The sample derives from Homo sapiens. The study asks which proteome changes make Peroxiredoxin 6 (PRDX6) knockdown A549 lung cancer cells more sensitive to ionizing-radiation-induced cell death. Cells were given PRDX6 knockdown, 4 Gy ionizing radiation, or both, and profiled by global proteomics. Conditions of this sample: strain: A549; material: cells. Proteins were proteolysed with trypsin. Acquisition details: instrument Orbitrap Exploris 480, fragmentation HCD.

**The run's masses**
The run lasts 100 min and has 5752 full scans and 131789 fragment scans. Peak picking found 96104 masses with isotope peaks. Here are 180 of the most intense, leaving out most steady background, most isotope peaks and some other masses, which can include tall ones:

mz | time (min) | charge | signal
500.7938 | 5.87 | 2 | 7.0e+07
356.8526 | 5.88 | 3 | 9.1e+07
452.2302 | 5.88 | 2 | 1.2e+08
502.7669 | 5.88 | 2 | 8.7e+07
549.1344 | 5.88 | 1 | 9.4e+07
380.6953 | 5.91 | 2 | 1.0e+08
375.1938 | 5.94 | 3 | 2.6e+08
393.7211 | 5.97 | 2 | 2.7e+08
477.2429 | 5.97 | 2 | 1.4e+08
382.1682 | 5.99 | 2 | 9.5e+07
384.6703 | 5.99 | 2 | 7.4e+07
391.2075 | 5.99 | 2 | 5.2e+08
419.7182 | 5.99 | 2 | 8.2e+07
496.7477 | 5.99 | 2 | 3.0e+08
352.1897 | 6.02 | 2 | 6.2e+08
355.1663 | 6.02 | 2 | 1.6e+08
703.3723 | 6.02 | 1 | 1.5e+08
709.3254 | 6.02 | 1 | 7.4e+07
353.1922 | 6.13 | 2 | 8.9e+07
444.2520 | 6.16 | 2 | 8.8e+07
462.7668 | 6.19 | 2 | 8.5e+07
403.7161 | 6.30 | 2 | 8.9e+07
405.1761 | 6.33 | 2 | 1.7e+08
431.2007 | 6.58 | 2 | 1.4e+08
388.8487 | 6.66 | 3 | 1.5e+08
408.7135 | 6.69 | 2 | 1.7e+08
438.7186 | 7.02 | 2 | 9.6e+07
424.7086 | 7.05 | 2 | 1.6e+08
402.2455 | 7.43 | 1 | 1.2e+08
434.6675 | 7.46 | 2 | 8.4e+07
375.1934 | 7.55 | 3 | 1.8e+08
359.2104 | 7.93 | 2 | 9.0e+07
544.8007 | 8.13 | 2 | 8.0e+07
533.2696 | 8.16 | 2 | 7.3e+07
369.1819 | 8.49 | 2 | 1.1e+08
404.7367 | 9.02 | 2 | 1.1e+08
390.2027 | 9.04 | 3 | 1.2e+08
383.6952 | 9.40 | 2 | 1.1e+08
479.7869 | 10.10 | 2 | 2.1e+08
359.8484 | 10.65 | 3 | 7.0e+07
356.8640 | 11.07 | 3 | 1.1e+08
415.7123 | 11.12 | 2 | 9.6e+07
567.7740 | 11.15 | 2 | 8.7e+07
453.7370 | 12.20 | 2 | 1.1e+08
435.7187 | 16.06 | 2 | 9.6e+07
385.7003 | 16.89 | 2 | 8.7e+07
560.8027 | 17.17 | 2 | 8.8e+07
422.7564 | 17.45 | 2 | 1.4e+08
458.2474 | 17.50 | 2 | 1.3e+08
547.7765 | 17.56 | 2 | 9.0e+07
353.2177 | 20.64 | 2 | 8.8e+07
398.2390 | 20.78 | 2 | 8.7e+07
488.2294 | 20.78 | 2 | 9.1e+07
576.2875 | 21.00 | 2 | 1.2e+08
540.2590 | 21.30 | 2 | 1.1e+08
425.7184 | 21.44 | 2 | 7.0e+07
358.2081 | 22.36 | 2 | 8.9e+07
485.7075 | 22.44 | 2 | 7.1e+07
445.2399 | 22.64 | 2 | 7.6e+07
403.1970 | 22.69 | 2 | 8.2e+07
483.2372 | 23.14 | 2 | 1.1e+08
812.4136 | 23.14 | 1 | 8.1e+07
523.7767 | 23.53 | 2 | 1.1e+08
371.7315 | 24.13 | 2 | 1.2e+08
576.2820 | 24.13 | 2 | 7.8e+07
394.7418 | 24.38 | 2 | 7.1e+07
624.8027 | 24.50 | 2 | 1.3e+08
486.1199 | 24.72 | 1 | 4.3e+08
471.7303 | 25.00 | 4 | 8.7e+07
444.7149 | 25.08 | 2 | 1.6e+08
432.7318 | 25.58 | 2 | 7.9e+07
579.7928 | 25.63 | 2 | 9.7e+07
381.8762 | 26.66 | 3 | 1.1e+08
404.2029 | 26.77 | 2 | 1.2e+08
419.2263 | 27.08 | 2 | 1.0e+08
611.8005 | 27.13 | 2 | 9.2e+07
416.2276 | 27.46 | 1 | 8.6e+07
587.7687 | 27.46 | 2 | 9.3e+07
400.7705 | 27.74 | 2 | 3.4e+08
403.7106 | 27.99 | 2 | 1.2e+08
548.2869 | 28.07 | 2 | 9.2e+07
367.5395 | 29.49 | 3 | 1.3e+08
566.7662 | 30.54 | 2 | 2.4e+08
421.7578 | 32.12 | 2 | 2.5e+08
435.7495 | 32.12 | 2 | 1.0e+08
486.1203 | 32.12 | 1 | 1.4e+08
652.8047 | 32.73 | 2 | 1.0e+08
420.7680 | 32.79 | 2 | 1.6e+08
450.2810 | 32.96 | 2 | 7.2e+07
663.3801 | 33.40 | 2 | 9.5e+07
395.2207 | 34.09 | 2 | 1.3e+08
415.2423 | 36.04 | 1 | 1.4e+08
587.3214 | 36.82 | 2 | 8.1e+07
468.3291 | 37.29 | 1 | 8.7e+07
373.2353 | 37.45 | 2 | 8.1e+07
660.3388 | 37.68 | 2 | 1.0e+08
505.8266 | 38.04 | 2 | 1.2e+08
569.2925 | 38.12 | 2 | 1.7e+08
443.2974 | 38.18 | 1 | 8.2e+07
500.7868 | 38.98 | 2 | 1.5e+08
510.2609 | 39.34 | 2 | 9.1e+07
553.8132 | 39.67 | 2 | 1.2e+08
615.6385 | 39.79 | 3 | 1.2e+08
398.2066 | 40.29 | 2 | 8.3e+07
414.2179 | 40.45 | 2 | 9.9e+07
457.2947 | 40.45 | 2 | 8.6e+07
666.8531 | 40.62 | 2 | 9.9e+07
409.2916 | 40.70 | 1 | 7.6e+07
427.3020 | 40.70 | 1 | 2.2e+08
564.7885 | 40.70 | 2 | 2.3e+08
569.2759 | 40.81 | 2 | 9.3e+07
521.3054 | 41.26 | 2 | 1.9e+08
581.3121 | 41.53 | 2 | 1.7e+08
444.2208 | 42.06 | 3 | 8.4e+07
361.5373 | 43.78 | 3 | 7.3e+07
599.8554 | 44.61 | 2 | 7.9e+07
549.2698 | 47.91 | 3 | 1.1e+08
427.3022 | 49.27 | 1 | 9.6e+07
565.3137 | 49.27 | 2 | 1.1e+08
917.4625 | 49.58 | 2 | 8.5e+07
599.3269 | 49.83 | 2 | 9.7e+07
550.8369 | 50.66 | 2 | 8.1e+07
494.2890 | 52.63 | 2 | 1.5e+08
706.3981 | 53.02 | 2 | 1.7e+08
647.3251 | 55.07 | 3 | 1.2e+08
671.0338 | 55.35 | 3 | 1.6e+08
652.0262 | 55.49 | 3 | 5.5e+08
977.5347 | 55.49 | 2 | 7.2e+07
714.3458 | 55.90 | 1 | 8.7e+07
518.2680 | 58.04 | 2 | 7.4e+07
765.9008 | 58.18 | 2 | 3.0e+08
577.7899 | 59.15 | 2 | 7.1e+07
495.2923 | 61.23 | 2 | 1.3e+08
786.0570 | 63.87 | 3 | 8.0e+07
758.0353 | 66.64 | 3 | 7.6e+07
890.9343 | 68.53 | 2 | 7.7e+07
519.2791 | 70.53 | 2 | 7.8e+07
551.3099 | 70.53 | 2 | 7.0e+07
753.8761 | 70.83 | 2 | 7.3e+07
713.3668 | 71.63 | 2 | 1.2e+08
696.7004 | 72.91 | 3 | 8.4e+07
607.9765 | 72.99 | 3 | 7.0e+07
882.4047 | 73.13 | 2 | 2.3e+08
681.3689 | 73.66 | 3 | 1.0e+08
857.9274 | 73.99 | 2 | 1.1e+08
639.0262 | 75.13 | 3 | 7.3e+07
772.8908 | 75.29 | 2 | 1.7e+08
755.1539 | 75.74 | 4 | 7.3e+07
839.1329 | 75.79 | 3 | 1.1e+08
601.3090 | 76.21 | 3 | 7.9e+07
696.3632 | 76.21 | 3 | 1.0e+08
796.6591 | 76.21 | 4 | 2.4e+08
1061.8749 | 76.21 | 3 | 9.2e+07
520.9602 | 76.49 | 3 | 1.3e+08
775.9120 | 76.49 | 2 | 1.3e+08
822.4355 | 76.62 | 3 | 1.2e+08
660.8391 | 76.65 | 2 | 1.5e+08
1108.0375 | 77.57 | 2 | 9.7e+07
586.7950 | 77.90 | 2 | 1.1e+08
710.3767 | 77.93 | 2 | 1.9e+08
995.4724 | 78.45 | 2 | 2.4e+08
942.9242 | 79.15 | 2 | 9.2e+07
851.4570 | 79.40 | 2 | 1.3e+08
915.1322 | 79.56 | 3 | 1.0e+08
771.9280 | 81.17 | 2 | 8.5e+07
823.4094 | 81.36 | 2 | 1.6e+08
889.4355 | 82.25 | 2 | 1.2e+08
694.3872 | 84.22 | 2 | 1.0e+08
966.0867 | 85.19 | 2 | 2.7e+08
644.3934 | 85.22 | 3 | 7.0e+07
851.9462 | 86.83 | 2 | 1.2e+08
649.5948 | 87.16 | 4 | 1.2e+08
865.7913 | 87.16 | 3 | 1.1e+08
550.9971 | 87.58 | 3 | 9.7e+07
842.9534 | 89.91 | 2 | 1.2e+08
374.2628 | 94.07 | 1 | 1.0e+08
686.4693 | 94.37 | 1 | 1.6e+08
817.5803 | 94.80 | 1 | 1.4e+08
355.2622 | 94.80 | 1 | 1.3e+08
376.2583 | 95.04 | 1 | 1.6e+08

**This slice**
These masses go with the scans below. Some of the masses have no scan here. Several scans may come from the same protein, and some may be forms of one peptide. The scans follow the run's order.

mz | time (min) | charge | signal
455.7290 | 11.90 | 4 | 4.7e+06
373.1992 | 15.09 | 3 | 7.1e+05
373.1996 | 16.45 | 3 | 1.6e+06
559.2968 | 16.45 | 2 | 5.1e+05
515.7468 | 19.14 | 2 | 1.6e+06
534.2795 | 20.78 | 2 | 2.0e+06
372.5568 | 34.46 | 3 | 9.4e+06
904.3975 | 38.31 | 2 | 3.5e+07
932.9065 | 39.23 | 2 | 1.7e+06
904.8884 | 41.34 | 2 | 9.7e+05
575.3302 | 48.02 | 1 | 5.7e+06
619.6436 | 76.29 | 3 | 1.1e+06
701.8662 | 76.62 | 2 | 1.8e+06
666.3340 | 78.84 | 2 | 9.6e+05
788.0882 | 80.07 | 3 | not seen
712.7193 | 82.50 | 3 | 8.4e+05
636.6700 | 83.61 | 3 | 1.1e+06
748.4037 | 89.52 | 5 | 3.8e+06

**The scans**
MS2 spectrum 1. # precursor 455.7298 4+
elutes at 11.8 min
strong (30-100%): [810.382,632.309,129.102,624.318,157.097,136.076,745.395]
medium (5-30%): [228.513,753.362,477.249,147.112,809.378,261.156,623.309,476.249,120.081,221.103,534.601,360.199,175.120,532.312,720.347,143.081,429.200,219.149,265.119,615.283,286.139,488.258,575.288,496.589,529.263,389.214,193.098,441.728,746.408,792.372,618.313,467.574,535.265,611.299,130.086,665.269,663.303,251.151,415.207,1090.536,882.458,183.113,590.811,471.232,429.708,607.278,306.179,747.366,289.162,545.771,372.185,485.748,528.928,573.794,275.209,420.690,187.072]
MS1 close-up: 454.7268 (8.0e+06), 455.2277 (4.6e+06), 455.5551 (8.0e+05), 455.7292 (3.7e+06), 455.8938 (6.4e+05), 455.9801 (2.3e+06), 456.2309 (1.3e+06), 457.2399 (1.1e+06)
Peak labels: 175.120 -> y1 +R; 289.162 -> y2 +N; 360.199 -> y3 +A; 488.258 -> y4 +Q; 575.288 -> y5 +S; 632.309 -> y6 +G; 745.395 -> y7 +L; 882.458 -> y8 +H; 441.728 -> y8++; 590.811 -> y11++ +NAL; 372.185 -> b3 +(cam)-LNS; 623.309 -> b11++; 471.232 -> y4-NH3; 615.283 -> y6-NH3
Plausible peptides:
#1 (cam)-LNSHMNALHLGSQANR, about even
#2 LNSH(cam)MNALHLGSQANR, less likely
#3 LNSHM(cam)NALHLGSQANR, less likely

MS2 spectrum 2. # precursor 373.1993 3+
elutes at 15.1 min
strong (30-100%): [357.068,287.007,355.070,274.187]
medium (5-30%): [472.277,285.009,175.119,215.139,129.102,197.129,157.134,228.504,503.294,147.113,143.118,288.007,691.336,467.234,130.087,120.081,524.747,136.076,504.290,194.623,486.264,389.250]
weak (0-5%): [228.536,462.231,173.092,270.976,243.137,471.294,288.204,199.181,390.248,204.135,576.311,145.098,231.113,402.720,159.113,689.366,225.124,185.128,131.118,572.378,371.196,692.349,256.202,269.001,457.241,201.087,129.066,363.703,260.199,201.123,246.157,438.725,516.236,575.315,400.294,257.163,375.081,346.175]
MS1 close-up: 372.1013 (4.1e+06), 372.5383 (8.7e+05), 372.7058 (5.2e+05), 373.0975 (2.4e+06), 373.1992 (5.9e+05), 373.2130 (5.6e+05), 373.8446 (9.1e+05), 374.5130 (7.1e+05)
Peak labels: 147.113 -> y1 +K; 390.248 -> y3 +SR; 576.311 -> y5 +AN(deam); 691.336 -> y6 +D; 346.175 -> y6++; 402.720 -> y7++ +L; 243.137 -> b2 +LE; 129.102 -> y1-H2O; 130.087 -> y1-NH3; 225.124 -> b2-H2O; 215.139 -> a2
Plausible peptides:
#1 LEALDAN(deam)SRK, less likely

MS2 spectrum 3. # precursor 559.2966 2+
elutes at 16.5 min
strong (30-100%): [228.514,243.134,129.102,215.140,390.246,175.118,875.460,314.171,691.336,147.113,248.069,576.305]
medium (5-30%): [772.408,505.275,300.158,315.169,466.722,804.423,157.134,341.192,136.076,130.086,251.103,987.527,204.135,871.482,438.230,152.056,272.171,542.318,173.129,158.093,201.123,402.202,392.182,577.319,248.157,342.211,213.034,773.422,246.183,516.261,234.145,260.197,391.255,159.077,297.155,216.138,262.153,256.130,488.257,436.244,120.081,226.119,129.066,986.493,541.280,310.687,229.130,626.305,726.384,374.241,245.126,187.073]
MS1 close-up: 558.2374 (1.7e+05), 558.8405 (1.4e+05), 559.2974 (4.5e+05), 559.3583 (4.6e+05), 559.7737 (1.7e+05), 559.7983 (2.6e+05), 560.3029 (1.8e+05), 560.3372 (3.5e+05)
Peak labels: 147.113 -> y1 +K; 390.246 -> y3 +SR; 505.275 -> y4 +N(deam); 576.305 -> y5 +A; 691.336 -> y6 +D; 804.423 -> y7 +L; 875.460 -> y8 +A; 438.230 -> y8++; 243.134 -> b2 +LE; 314.171 -> b3 +A; 129.102 -> y1-H2O; 130.086 -> y1-NH3; 986.493 -> y9-H2O; 215.140 -> a2; 300.158 -> internal-ALD
Plausible peptides:
#1 LEALDAN(deam)SRK, almost certain

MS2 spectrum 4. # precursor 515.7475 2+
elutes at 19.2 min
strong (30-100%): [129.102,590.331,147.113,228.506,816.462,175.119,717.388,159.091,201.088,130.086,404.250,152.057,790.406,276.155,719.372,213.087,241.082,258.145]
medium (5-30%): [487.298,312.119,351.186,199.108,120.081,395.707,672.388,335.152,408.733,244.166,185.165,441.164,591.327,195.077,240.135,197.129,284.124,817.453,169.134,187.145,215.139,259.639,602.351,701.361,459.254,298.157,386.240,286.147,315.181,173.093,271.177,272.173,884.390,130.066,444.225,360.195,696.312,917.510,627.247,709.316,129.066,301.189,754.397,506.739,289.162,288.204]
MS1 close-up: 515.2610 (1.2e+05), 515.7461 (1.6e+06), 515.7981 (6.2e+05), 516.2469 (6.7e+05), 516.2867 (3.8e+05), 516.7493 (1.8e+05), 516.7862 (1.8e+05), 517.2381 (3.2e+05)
Peak labels: 147.113 -> y1 +K; 276.155 -> y2 +E; 404.250 -> y3 +K; 590.331 -> y4 +W; 719.372 -> y5 +E; 360.195 -> y5++; 790.406 -> y6 +A; 395.707 -> y6++; 241.082 -> b2 +(pyro)-QE; 312.119 -> b3 +A; 441.164 -> b4 +E; 627.247 -> b5 +W; 884.390 -> b7 +KE; 129.102 -> y1-H2O; 130.086 -> y1-NH3; 258.145 -> y2-H2O; 386.240 -> y3-H2O; 701.361 -> y5-H2O; 351.186 -> y5-H2O++; 213.087 -> a2; 284.124 -> a3; 506.739 -> p-H2O++; 173.093 -> internal-EA-CO; 201.088 -> internal-EA; 315.181 -> internal-WK; 444.225 -> internal-EWK; 159.091 -> immonium W
Plausible peptides:
#1 (pyro)-QEAEWKEK, almost certain

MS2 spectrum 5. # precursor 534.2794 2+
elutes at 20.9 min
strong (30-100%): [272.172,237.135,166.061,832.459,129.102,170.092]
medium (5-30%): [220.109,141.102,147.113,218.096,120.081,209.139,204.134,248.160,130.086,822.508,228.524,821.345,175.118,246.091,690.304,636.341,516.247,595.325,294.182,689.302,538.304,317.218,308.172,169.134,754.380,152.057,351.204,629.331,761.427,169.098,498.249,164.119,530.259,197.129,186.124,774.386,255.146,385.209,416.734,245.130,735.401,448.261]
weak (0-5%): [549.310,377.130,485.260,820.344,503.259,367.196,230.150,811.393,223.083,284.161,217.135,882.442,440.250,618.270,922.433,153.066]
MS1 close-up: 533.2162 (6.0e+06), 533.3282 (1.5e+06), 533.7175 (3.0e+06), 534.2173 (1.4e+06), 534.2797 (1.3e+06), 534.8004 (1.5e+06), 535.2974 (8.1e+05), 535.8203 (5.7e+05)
Peak labels: 147.113 -> y1 +K; 294.182 -> y2 +F; 538.304 -> y4 +PF; 754.380 -> y6 +SE; 882.442 -> y7 +Q; 530.259 -> b4; 774.386 -> b6 +PF; 129.102 -> y1-H2O; 130.086 -> y1-NH3; 120.081 -> immonium F
Plausible peptides:
#1 K(cam)QSEPFFK, less likely
#2 (cam)-KQSEPFFK, less likely

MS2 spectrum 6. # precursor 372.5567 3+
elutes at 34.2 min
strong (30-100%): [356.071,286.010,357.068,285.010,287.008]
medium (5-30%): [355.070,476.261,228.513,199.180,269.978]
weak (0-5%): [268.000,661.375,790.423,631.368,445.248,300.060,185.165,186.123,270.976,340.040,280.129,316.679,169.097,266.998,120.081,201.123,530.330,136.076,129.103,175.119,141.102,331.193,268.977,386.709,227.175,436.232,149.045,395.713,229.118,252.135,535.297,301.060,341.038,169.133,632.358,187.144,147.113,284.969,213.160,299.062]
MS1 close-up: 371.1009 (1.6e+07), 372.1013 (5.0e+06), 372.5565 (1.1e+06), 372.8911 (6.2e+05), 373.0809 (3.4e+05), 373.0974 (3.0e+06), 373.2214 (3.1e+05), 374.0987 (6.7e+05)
Peak labels: 175.119 -> y1 +R; 476.261 -> y4 +PFG; 661.375 -> y5 +K(cam); 331.193 -> y5++; 790.423 -> y6 +E; 395.713 -> y6++; 445.248 -> y7++ +V; 227.175 -> b2 +II; 386.709 -> y6-H2O++; 199.180 -> a2; 120.081 -> immonium F
Plausible peptides:
#1 IIVEK(cam)PFGR, about even

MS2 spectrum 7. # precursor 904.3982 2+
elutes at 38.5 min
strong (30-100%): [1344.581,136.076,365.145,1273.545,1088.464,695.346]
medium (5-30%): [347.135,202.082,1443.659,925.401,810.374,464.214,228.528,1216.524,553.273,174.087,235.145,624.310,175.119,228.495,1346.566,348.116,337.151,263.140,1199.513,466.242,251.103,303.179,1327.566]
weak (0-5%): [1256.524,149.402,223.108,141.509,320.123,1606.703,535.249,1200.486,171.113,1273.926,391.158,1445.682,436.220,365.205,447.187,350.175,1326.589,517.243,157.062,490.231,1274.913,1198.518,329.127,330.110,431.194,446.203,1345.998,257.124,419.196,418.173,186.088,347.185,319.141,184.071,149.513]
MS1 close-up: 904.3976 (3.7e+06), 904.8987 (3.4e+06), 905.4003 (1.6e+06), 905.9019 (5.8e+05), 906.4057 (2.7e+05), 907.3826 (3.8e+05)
Peak labels: 175.119 -> y1 +R; 303.179 -> y2 +Q; 466.242 -> y3 +Y; 553.273 -> y4 +S; 624.310 -> y5 +A; 695.346 -> y6 +A; 810.374 -> y7 +D; 925.401 -> y8 +D; 1088.464 -> y9 +Y; 1216.524 -> y10 +Q; 1273.545 -> y11 +G; 1344.581 -> y12 +A; 1443.659 -> y13 +V; 1606.703 -> y14 +Y; 202.082 -> b2 +NS; 365.145 -> b3 +Y; 464.214 -> b4 +V; 535.249 -> b5 +A; 1198.518 -> y10-H2O; 1256.524 -> y11-NH3; 1327.566 -> y12-NH3; 184.071 -> b2-H2O; 347.135 -> b3-H2O; 348.116 -> b3-NH3; 446.203 -> b4-H2O; 447.187 -> b4-NH3; 517.243 -> b5-H2O; 174.087 -> a2; 337.151 -> a3; 436.220 -> a4; 171.113 -> internal-VA; 186.088 -> internal-GQ; 223.108 -> internal-SY-CO; 235.145 -> internal-YV-CO; 251.103 -> internal-SY; 257.124 -> internal-AGQ; 263.140 -> internal-YV; 136.076 -> immonium Y
Plausible peptides:
#1 NSYVAGQYDDAASYQR, almost certain

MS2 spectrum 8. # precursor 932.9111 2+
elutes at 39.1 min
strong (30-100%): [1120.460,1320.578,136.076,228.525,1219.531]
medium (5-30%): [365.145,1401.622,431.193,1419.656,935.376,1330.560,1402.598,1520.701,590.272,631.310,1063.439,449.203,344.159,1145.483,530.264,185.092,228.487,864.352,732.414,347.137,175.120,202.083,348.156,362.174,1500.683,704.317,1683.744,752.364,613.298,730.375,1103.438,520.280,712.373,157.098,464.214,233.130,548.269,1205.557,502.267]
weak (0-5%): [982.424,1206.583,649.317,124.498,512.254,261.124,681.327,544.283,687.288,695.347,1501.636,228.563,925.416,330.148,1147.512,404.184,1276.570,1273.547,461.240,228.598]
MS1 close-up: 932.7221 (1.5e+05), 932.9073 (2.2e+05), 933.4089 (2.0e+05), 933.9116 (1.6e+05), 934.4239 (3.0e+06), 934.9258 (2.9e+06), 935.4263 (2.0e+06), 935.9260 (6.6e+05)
Peak labels: 175.120 -> y1 +R; 695.347 -> y6; 982.424 -> y8 +D(cam)D; 1145.483 -> y9 +Y; 1273.547 -> y10 +Q; 1330.560 -> y11 +G; 1401.622 -> y12 +A; 1500.683 -> y13 +V; 202.083 -> b2 +NS; 365.145 -> b3 +Y; 464.214 -> b4 +V; 347.137 -> b3-H2O; 136.076 -> immonium Y
Plausible peptides:
#1 NSYVAGQYD(cam)DAASYQR, less likely
#2 NSYVAGQYDD(cam)AASYQR, less likely

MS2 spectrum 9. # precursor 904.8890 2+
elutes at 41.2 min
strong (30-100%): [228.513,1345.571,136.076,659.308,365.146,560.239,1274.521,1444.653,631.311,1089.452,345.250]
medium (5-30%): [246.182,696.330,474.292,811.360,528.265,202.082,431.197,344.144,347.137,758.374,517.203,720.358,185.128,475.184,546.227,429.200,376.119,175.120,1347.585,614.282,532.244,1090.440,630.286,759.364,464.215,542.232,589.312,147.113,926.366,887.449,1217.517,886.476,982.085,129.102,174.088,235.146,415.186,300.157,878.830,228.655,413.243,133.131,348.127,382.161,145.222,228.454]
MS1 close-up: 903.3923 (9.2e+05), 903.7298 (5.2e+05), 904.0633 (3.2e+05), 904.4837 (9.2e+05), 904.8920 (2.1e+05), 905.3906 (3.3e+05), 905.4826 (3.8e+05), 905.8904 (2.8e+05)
Compared with scan 7, the neutral mass is about 0.98 Da heavier. The peaks in common include scan 7's b2, b3, b4 and y1. Shifted by that mass: scan 7's y6 to 696.330, y7 to 811.360, y9 to 1089.452, y10 to 1217.517, y11 to 1274.521.
Peak labels: 175.120 -> y1 +R; 696.330 -> y6; 811.360 -> y7 +D; 1089.452 -> y9 +YD; 1217.517 -> y10 +Q; 1274.521 -> y11 +G; 1345.571 -> y12 +A; 202.082 -> b2 +NS; 365.146 -> b3 +Y; 464.215 -> b4 +V; 347.137 -> b3-H2O; 174.088 -> a2; 136.076 -> immonium Y
Plausible peptides:
#1 NSYVAGQYDDAASYQ(deam)R, highly likely

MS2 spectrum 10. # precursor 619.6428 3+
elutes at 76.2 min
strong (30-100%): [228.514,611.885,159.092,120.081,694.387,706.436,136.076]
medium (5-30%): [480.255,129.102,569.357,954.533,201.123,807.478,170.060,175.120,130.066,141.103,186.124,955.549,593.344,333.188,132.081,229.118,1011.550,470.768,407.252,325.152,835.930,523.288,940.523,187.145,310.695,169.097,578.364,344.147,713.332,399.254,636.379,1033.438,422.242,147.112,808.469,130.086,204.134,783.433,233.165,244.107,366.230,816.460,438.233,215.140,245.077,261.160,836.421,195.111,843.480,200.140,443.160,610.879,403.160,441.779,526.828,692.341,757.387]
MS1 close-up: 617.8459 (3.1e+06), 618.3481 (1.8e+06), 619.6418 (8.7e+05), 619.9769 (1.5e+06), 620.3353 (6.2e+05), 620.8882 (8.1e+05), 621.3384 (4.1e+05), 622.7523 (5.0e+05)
Peak labels: 175.120 -> y1 +R; 333.188 -> y3 +GT; 480.255 -> y4 +F; 593.344 -> y5 +I; 694.387 -> y6 +T; 807.478 -> y7 +I; 954.533 -> y8 +F; 835.930 -> y14++; 244.107 -> b2 +WG; 1033.438 -> b8-NH3; 120.081 -> immonium F; 159.092 -> immonium W
Plausible peptides:
#1 WGTDEEK(cam)FITIFGTR, less likely
#2 WGTDEE(cam)KFITIFGTR, less likely
#3 WGTDE(cam)EKFITIFGTR, less likely
#4 WGTD(cam)EEKFITIFGTR, less likely

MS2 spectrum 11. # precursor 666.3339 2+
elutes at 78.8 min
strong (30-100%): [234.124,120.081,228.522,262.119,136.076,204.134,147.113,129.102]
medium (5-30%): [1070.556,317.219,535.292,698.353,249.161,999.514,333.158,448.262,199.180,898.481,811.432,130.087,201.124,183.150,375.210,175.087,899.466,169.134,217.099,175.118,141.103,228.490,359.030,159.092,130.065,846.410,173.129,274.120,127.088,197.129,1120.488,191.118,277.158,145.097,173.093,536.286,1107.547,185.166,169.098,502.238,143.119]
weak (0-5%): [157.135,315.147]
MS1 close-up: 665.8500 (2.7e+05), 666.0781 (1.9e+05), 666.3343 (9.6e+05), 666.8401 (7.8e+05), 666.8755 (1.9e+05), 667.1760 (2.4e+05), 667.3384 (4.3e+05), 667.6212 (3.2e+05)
Peak labels: 147.113 -> y1 +K; 448.262 -> y3 +M(cam)I; 535.292 -> y4 +S; 698.353 -> y5 +Y; 811.432 -> y6 +L; 898.481 -> y7 +S; 999.514 -> y8 +T; 1070.556 -> y9 +A; 262.119 -> b2 +NF; 333.158 -> b3 +A; 129.102 -> y1-H2O; 130.087 -> y1-NH3; 315.147 -> b3-H2O; 234.124 -> a2; 145.097 -> internal-AT-CO; 173.093 -> internal-AT; 173.129 -> internal-SL-CO; 201.124 -> internal-SL; 120.081 -> immonium F; 136.076 -> immonium Y
Plausible peptides:
#1 NFATSLYSM(cam)IK, about even

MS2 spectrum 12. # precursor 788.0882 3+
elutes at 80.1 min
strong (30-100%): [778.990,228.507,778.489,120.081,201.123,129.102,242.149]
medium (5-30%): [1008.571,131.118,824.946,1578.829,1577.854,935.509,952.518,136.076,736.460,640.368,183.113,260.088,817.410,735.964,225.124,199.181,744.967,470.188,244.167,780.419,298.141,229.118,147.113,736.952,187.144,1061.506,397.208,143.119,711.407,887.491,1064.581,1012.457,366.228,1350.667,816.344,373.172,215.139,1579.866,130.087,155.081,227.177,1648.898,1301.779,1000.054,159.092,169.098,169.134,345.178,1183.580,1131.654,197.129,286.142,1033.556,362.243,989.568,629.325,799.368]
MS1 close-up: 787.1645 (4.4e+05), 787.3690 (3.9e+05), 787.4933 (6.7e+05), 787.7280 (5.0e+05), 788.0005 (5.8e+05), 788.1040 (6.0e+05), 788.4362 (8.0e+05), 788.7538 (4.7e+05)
Peak labels: 147.113 -> y1 +K; 362.243 -> y3 +SK; 1131.654 -> y10; 1577.854 -> y14; 1648.898 -> y15 +A; 824.946 -> y15++; 229.118 -> b2 +EV; 129.102 -> y1-H2O; 130.087 -> y1-NH3; 780.419 -> y14-H2O++; 298.141 -> b3-H2O; 470.188 -> b5-H2O; 201.123 -> a2; 136.076 -> immonium Y
Plausible peptides:
#1 EVSDGIIAPGYEEEALTILSKK, highly likely

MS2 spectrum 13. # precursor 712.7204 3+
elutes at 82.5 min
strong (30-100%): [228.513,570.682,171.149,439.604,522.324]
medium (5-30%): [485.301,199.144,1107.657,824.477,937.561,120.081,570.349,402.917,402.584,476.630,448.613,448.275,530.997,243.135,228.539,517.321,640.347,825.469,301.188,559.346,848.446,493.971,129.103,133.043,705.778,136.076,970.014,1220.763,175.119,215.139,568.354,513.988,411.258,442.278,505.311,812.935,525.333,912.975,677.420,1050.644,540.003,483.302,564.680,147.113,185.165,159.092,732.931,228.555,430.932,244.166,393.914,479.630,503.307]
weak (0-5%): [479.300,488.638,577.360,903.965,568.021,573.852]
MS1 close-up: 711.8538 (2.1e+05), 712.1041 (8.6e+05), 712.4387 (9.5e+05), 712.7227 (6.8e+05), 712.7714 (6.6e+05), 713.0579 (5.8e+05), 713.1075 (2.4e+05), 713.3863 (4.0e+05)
Peak labels: 175.119 -> y1 +R; 640.347 -> y5; 824.477 -> y7 +LA; 937.561 -> y8 +I; 1050.644 -> y9 +I; 1107.657 -> y10 +G; 1220.763 -> y11 +L; 812.935 -> y14++ +C(cam)DE; 848.446 -> y15++ +A; 912.975 -> y16++ +E; 199.144 -> b2 +VV; 517.321 -> y9-NH3++; 903.965 -> y16-H2O++; 171.149 -> a2; 133.043 -> immonium C(cam)
Plausible peptides:
#1 VVIEAC(cam)DELGIILAHTNLR, almost certain

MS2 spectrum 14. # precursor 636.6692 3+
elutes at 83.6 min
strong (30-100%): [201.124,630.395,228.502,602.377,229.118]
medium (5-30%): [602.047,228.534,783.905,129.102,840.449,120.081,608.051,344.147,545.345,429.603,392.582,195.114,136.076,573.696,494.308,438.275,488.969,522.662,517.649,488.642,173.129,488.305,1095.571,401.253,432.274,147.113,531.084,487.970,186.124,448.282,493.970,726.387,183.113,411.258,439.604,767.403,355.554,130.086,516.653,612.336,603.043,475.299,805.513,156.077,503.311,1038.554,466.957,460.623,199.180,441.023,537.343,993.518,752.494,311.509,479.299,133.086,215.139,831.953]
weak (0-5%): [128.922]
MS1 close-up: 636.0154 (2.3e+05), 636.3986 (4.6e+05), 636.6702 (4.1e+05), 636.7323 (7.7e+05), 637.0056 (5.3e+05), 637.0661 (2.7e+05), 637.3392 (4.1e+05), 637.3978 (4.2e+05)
Peak labels: 147.113 -> y1 +K; 1095.571 -> y9; 612.336 -> y10++ +K; 726.387 -> y12++ +DL; 783.905 -> y13++ +D; 840.449 -> y14++ +L; 229.118 -> b2 +DL; 129.102 -> y1-H2O; 130.086 -> y1-NH3; 201.124 -> a2; 344.147 -> internal-LDD; 120.081 -> immonium F
Plausible peptides:
#1 DLLDDLKSELTGK(cam)FEK, less likely
#2 DLLDDLK(cam)SELTGKFEK, less likely
#3 DLLDDLKSE(cam)LTGKFEK, less likely
#4 DLLDDLKSELTGKFE(cam)K, less likely

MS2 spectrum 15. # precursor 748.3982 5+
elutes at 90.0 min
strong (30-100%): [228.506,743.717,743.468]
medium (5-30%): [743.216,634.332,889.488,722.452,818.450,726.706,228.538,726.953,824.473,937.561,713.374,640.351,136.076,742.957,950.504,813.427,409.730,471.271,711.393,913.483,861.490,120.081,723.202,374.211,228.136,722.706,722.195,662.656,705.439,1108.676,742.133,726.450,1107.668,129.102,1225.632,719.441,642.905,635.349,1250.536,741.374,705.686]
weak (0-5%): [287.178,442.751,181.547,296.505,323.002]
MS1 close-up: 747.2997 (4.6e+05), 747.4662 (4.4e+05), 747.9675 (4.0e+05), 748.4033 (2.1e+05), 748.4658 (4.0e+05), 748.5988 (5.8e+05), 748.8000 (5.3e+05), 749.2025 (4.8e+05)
Compared with scan 13, the neutral mass is about 1601.82 Da heavier. Recurring here: scan 13's y5, y7, y8 and y10.
Peak labels: 640.351 -> y5; 711.393 -> y6 +A; 824.473 -> y7 +L; 937.561 -> y8 +I; 1107.668 -> y10 +GI; 950.504 -> y27+++; 471.271 -> b5; 634.332 -> b6 +Y; 374.211 -> b7++ +I; 818.450 -> b8 +A; 409.730 -> b8++; 889.488 -> b9 +A; 861.490 -> a9; 228.136 -> internal-GVA; 136.076 -> immonium Y; 1108.676 -> y10 isotope
Plausible peptides:
#1 RSGVAYIAAPSGSAADKVVIEAC(cam)DELGIILAHTNLR, highly likely

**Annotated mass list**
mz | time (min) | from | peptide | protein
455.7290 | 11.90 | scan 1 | (cam)-LNSHMNALHLGSQANR (uncertain) | G6PD, if the peptide is right
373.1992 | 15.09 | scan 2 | LEALDAN(deam)SRK (only a guess) | CLTA, if the peptide is right
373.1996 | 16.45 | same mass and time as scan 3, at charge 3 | LEALDAN(deam)SRK | CLTA
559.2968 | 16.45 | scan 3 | LEALDAN(deam)SRK | CLTA
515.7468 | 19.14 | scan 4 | (pyro)-QEAEWKEK | CLTA
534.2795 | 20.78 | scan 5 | K(cam)QSEPFFK (only a guess) | G6PD, if the peptide is right
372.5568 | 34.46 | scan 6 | IIVEK(cam)PFGR (only a guess) | G6PD, if the peptide is right
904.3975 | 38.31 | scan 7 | NSYVAGQYDDAASYQR | G6PD
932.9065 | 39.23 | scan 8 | NSYVAGQYD(cam)DAASYQR (only a guess) | G6PD, if the peptide is right
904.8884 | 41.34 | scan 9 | NSYVAGQYDDAASYQ(deam)R | G6PD
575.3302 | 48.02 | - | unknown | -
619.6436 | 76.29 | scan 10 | WGTDEEK(cam)FITIFGTR (only a guess) | ANXA5, if the peptide is right
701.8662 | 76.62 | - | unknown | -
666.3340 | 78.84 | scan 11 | NFATSLYSM(cam)IK (only a guess) | ANXA5, if the peptide is right
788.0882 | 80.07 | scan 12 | EVSDGIIAPGYEEEALTILSKK | ATIC
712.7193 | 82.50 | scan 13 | VVIEAC(cam)DELGIILAHTNLR | ATIC
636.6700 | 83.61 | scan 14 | DLLDDLKSELTGK(cam)FEK (only a guess) | ANXA5, if the peptide is right
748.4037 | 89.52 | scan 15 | RSGVAYIAAPSGSAADKVVIEAC(cam)DELGIILAHTNLR | ATIC

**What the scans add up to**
- Scans 3 and 4: 2 peptides of Clathrin light chain A (CLTA, P09496). These scans cover residues 121-138 of its 248 residues. Scan 2 may belong here too.
- Scans 12, 13 and 15: 3 peptides of Bifunctional purine biosynthesis protein ATIC (ATIC, P31939). These scans cover residues 336-357 and 553-588 of its 592 residues.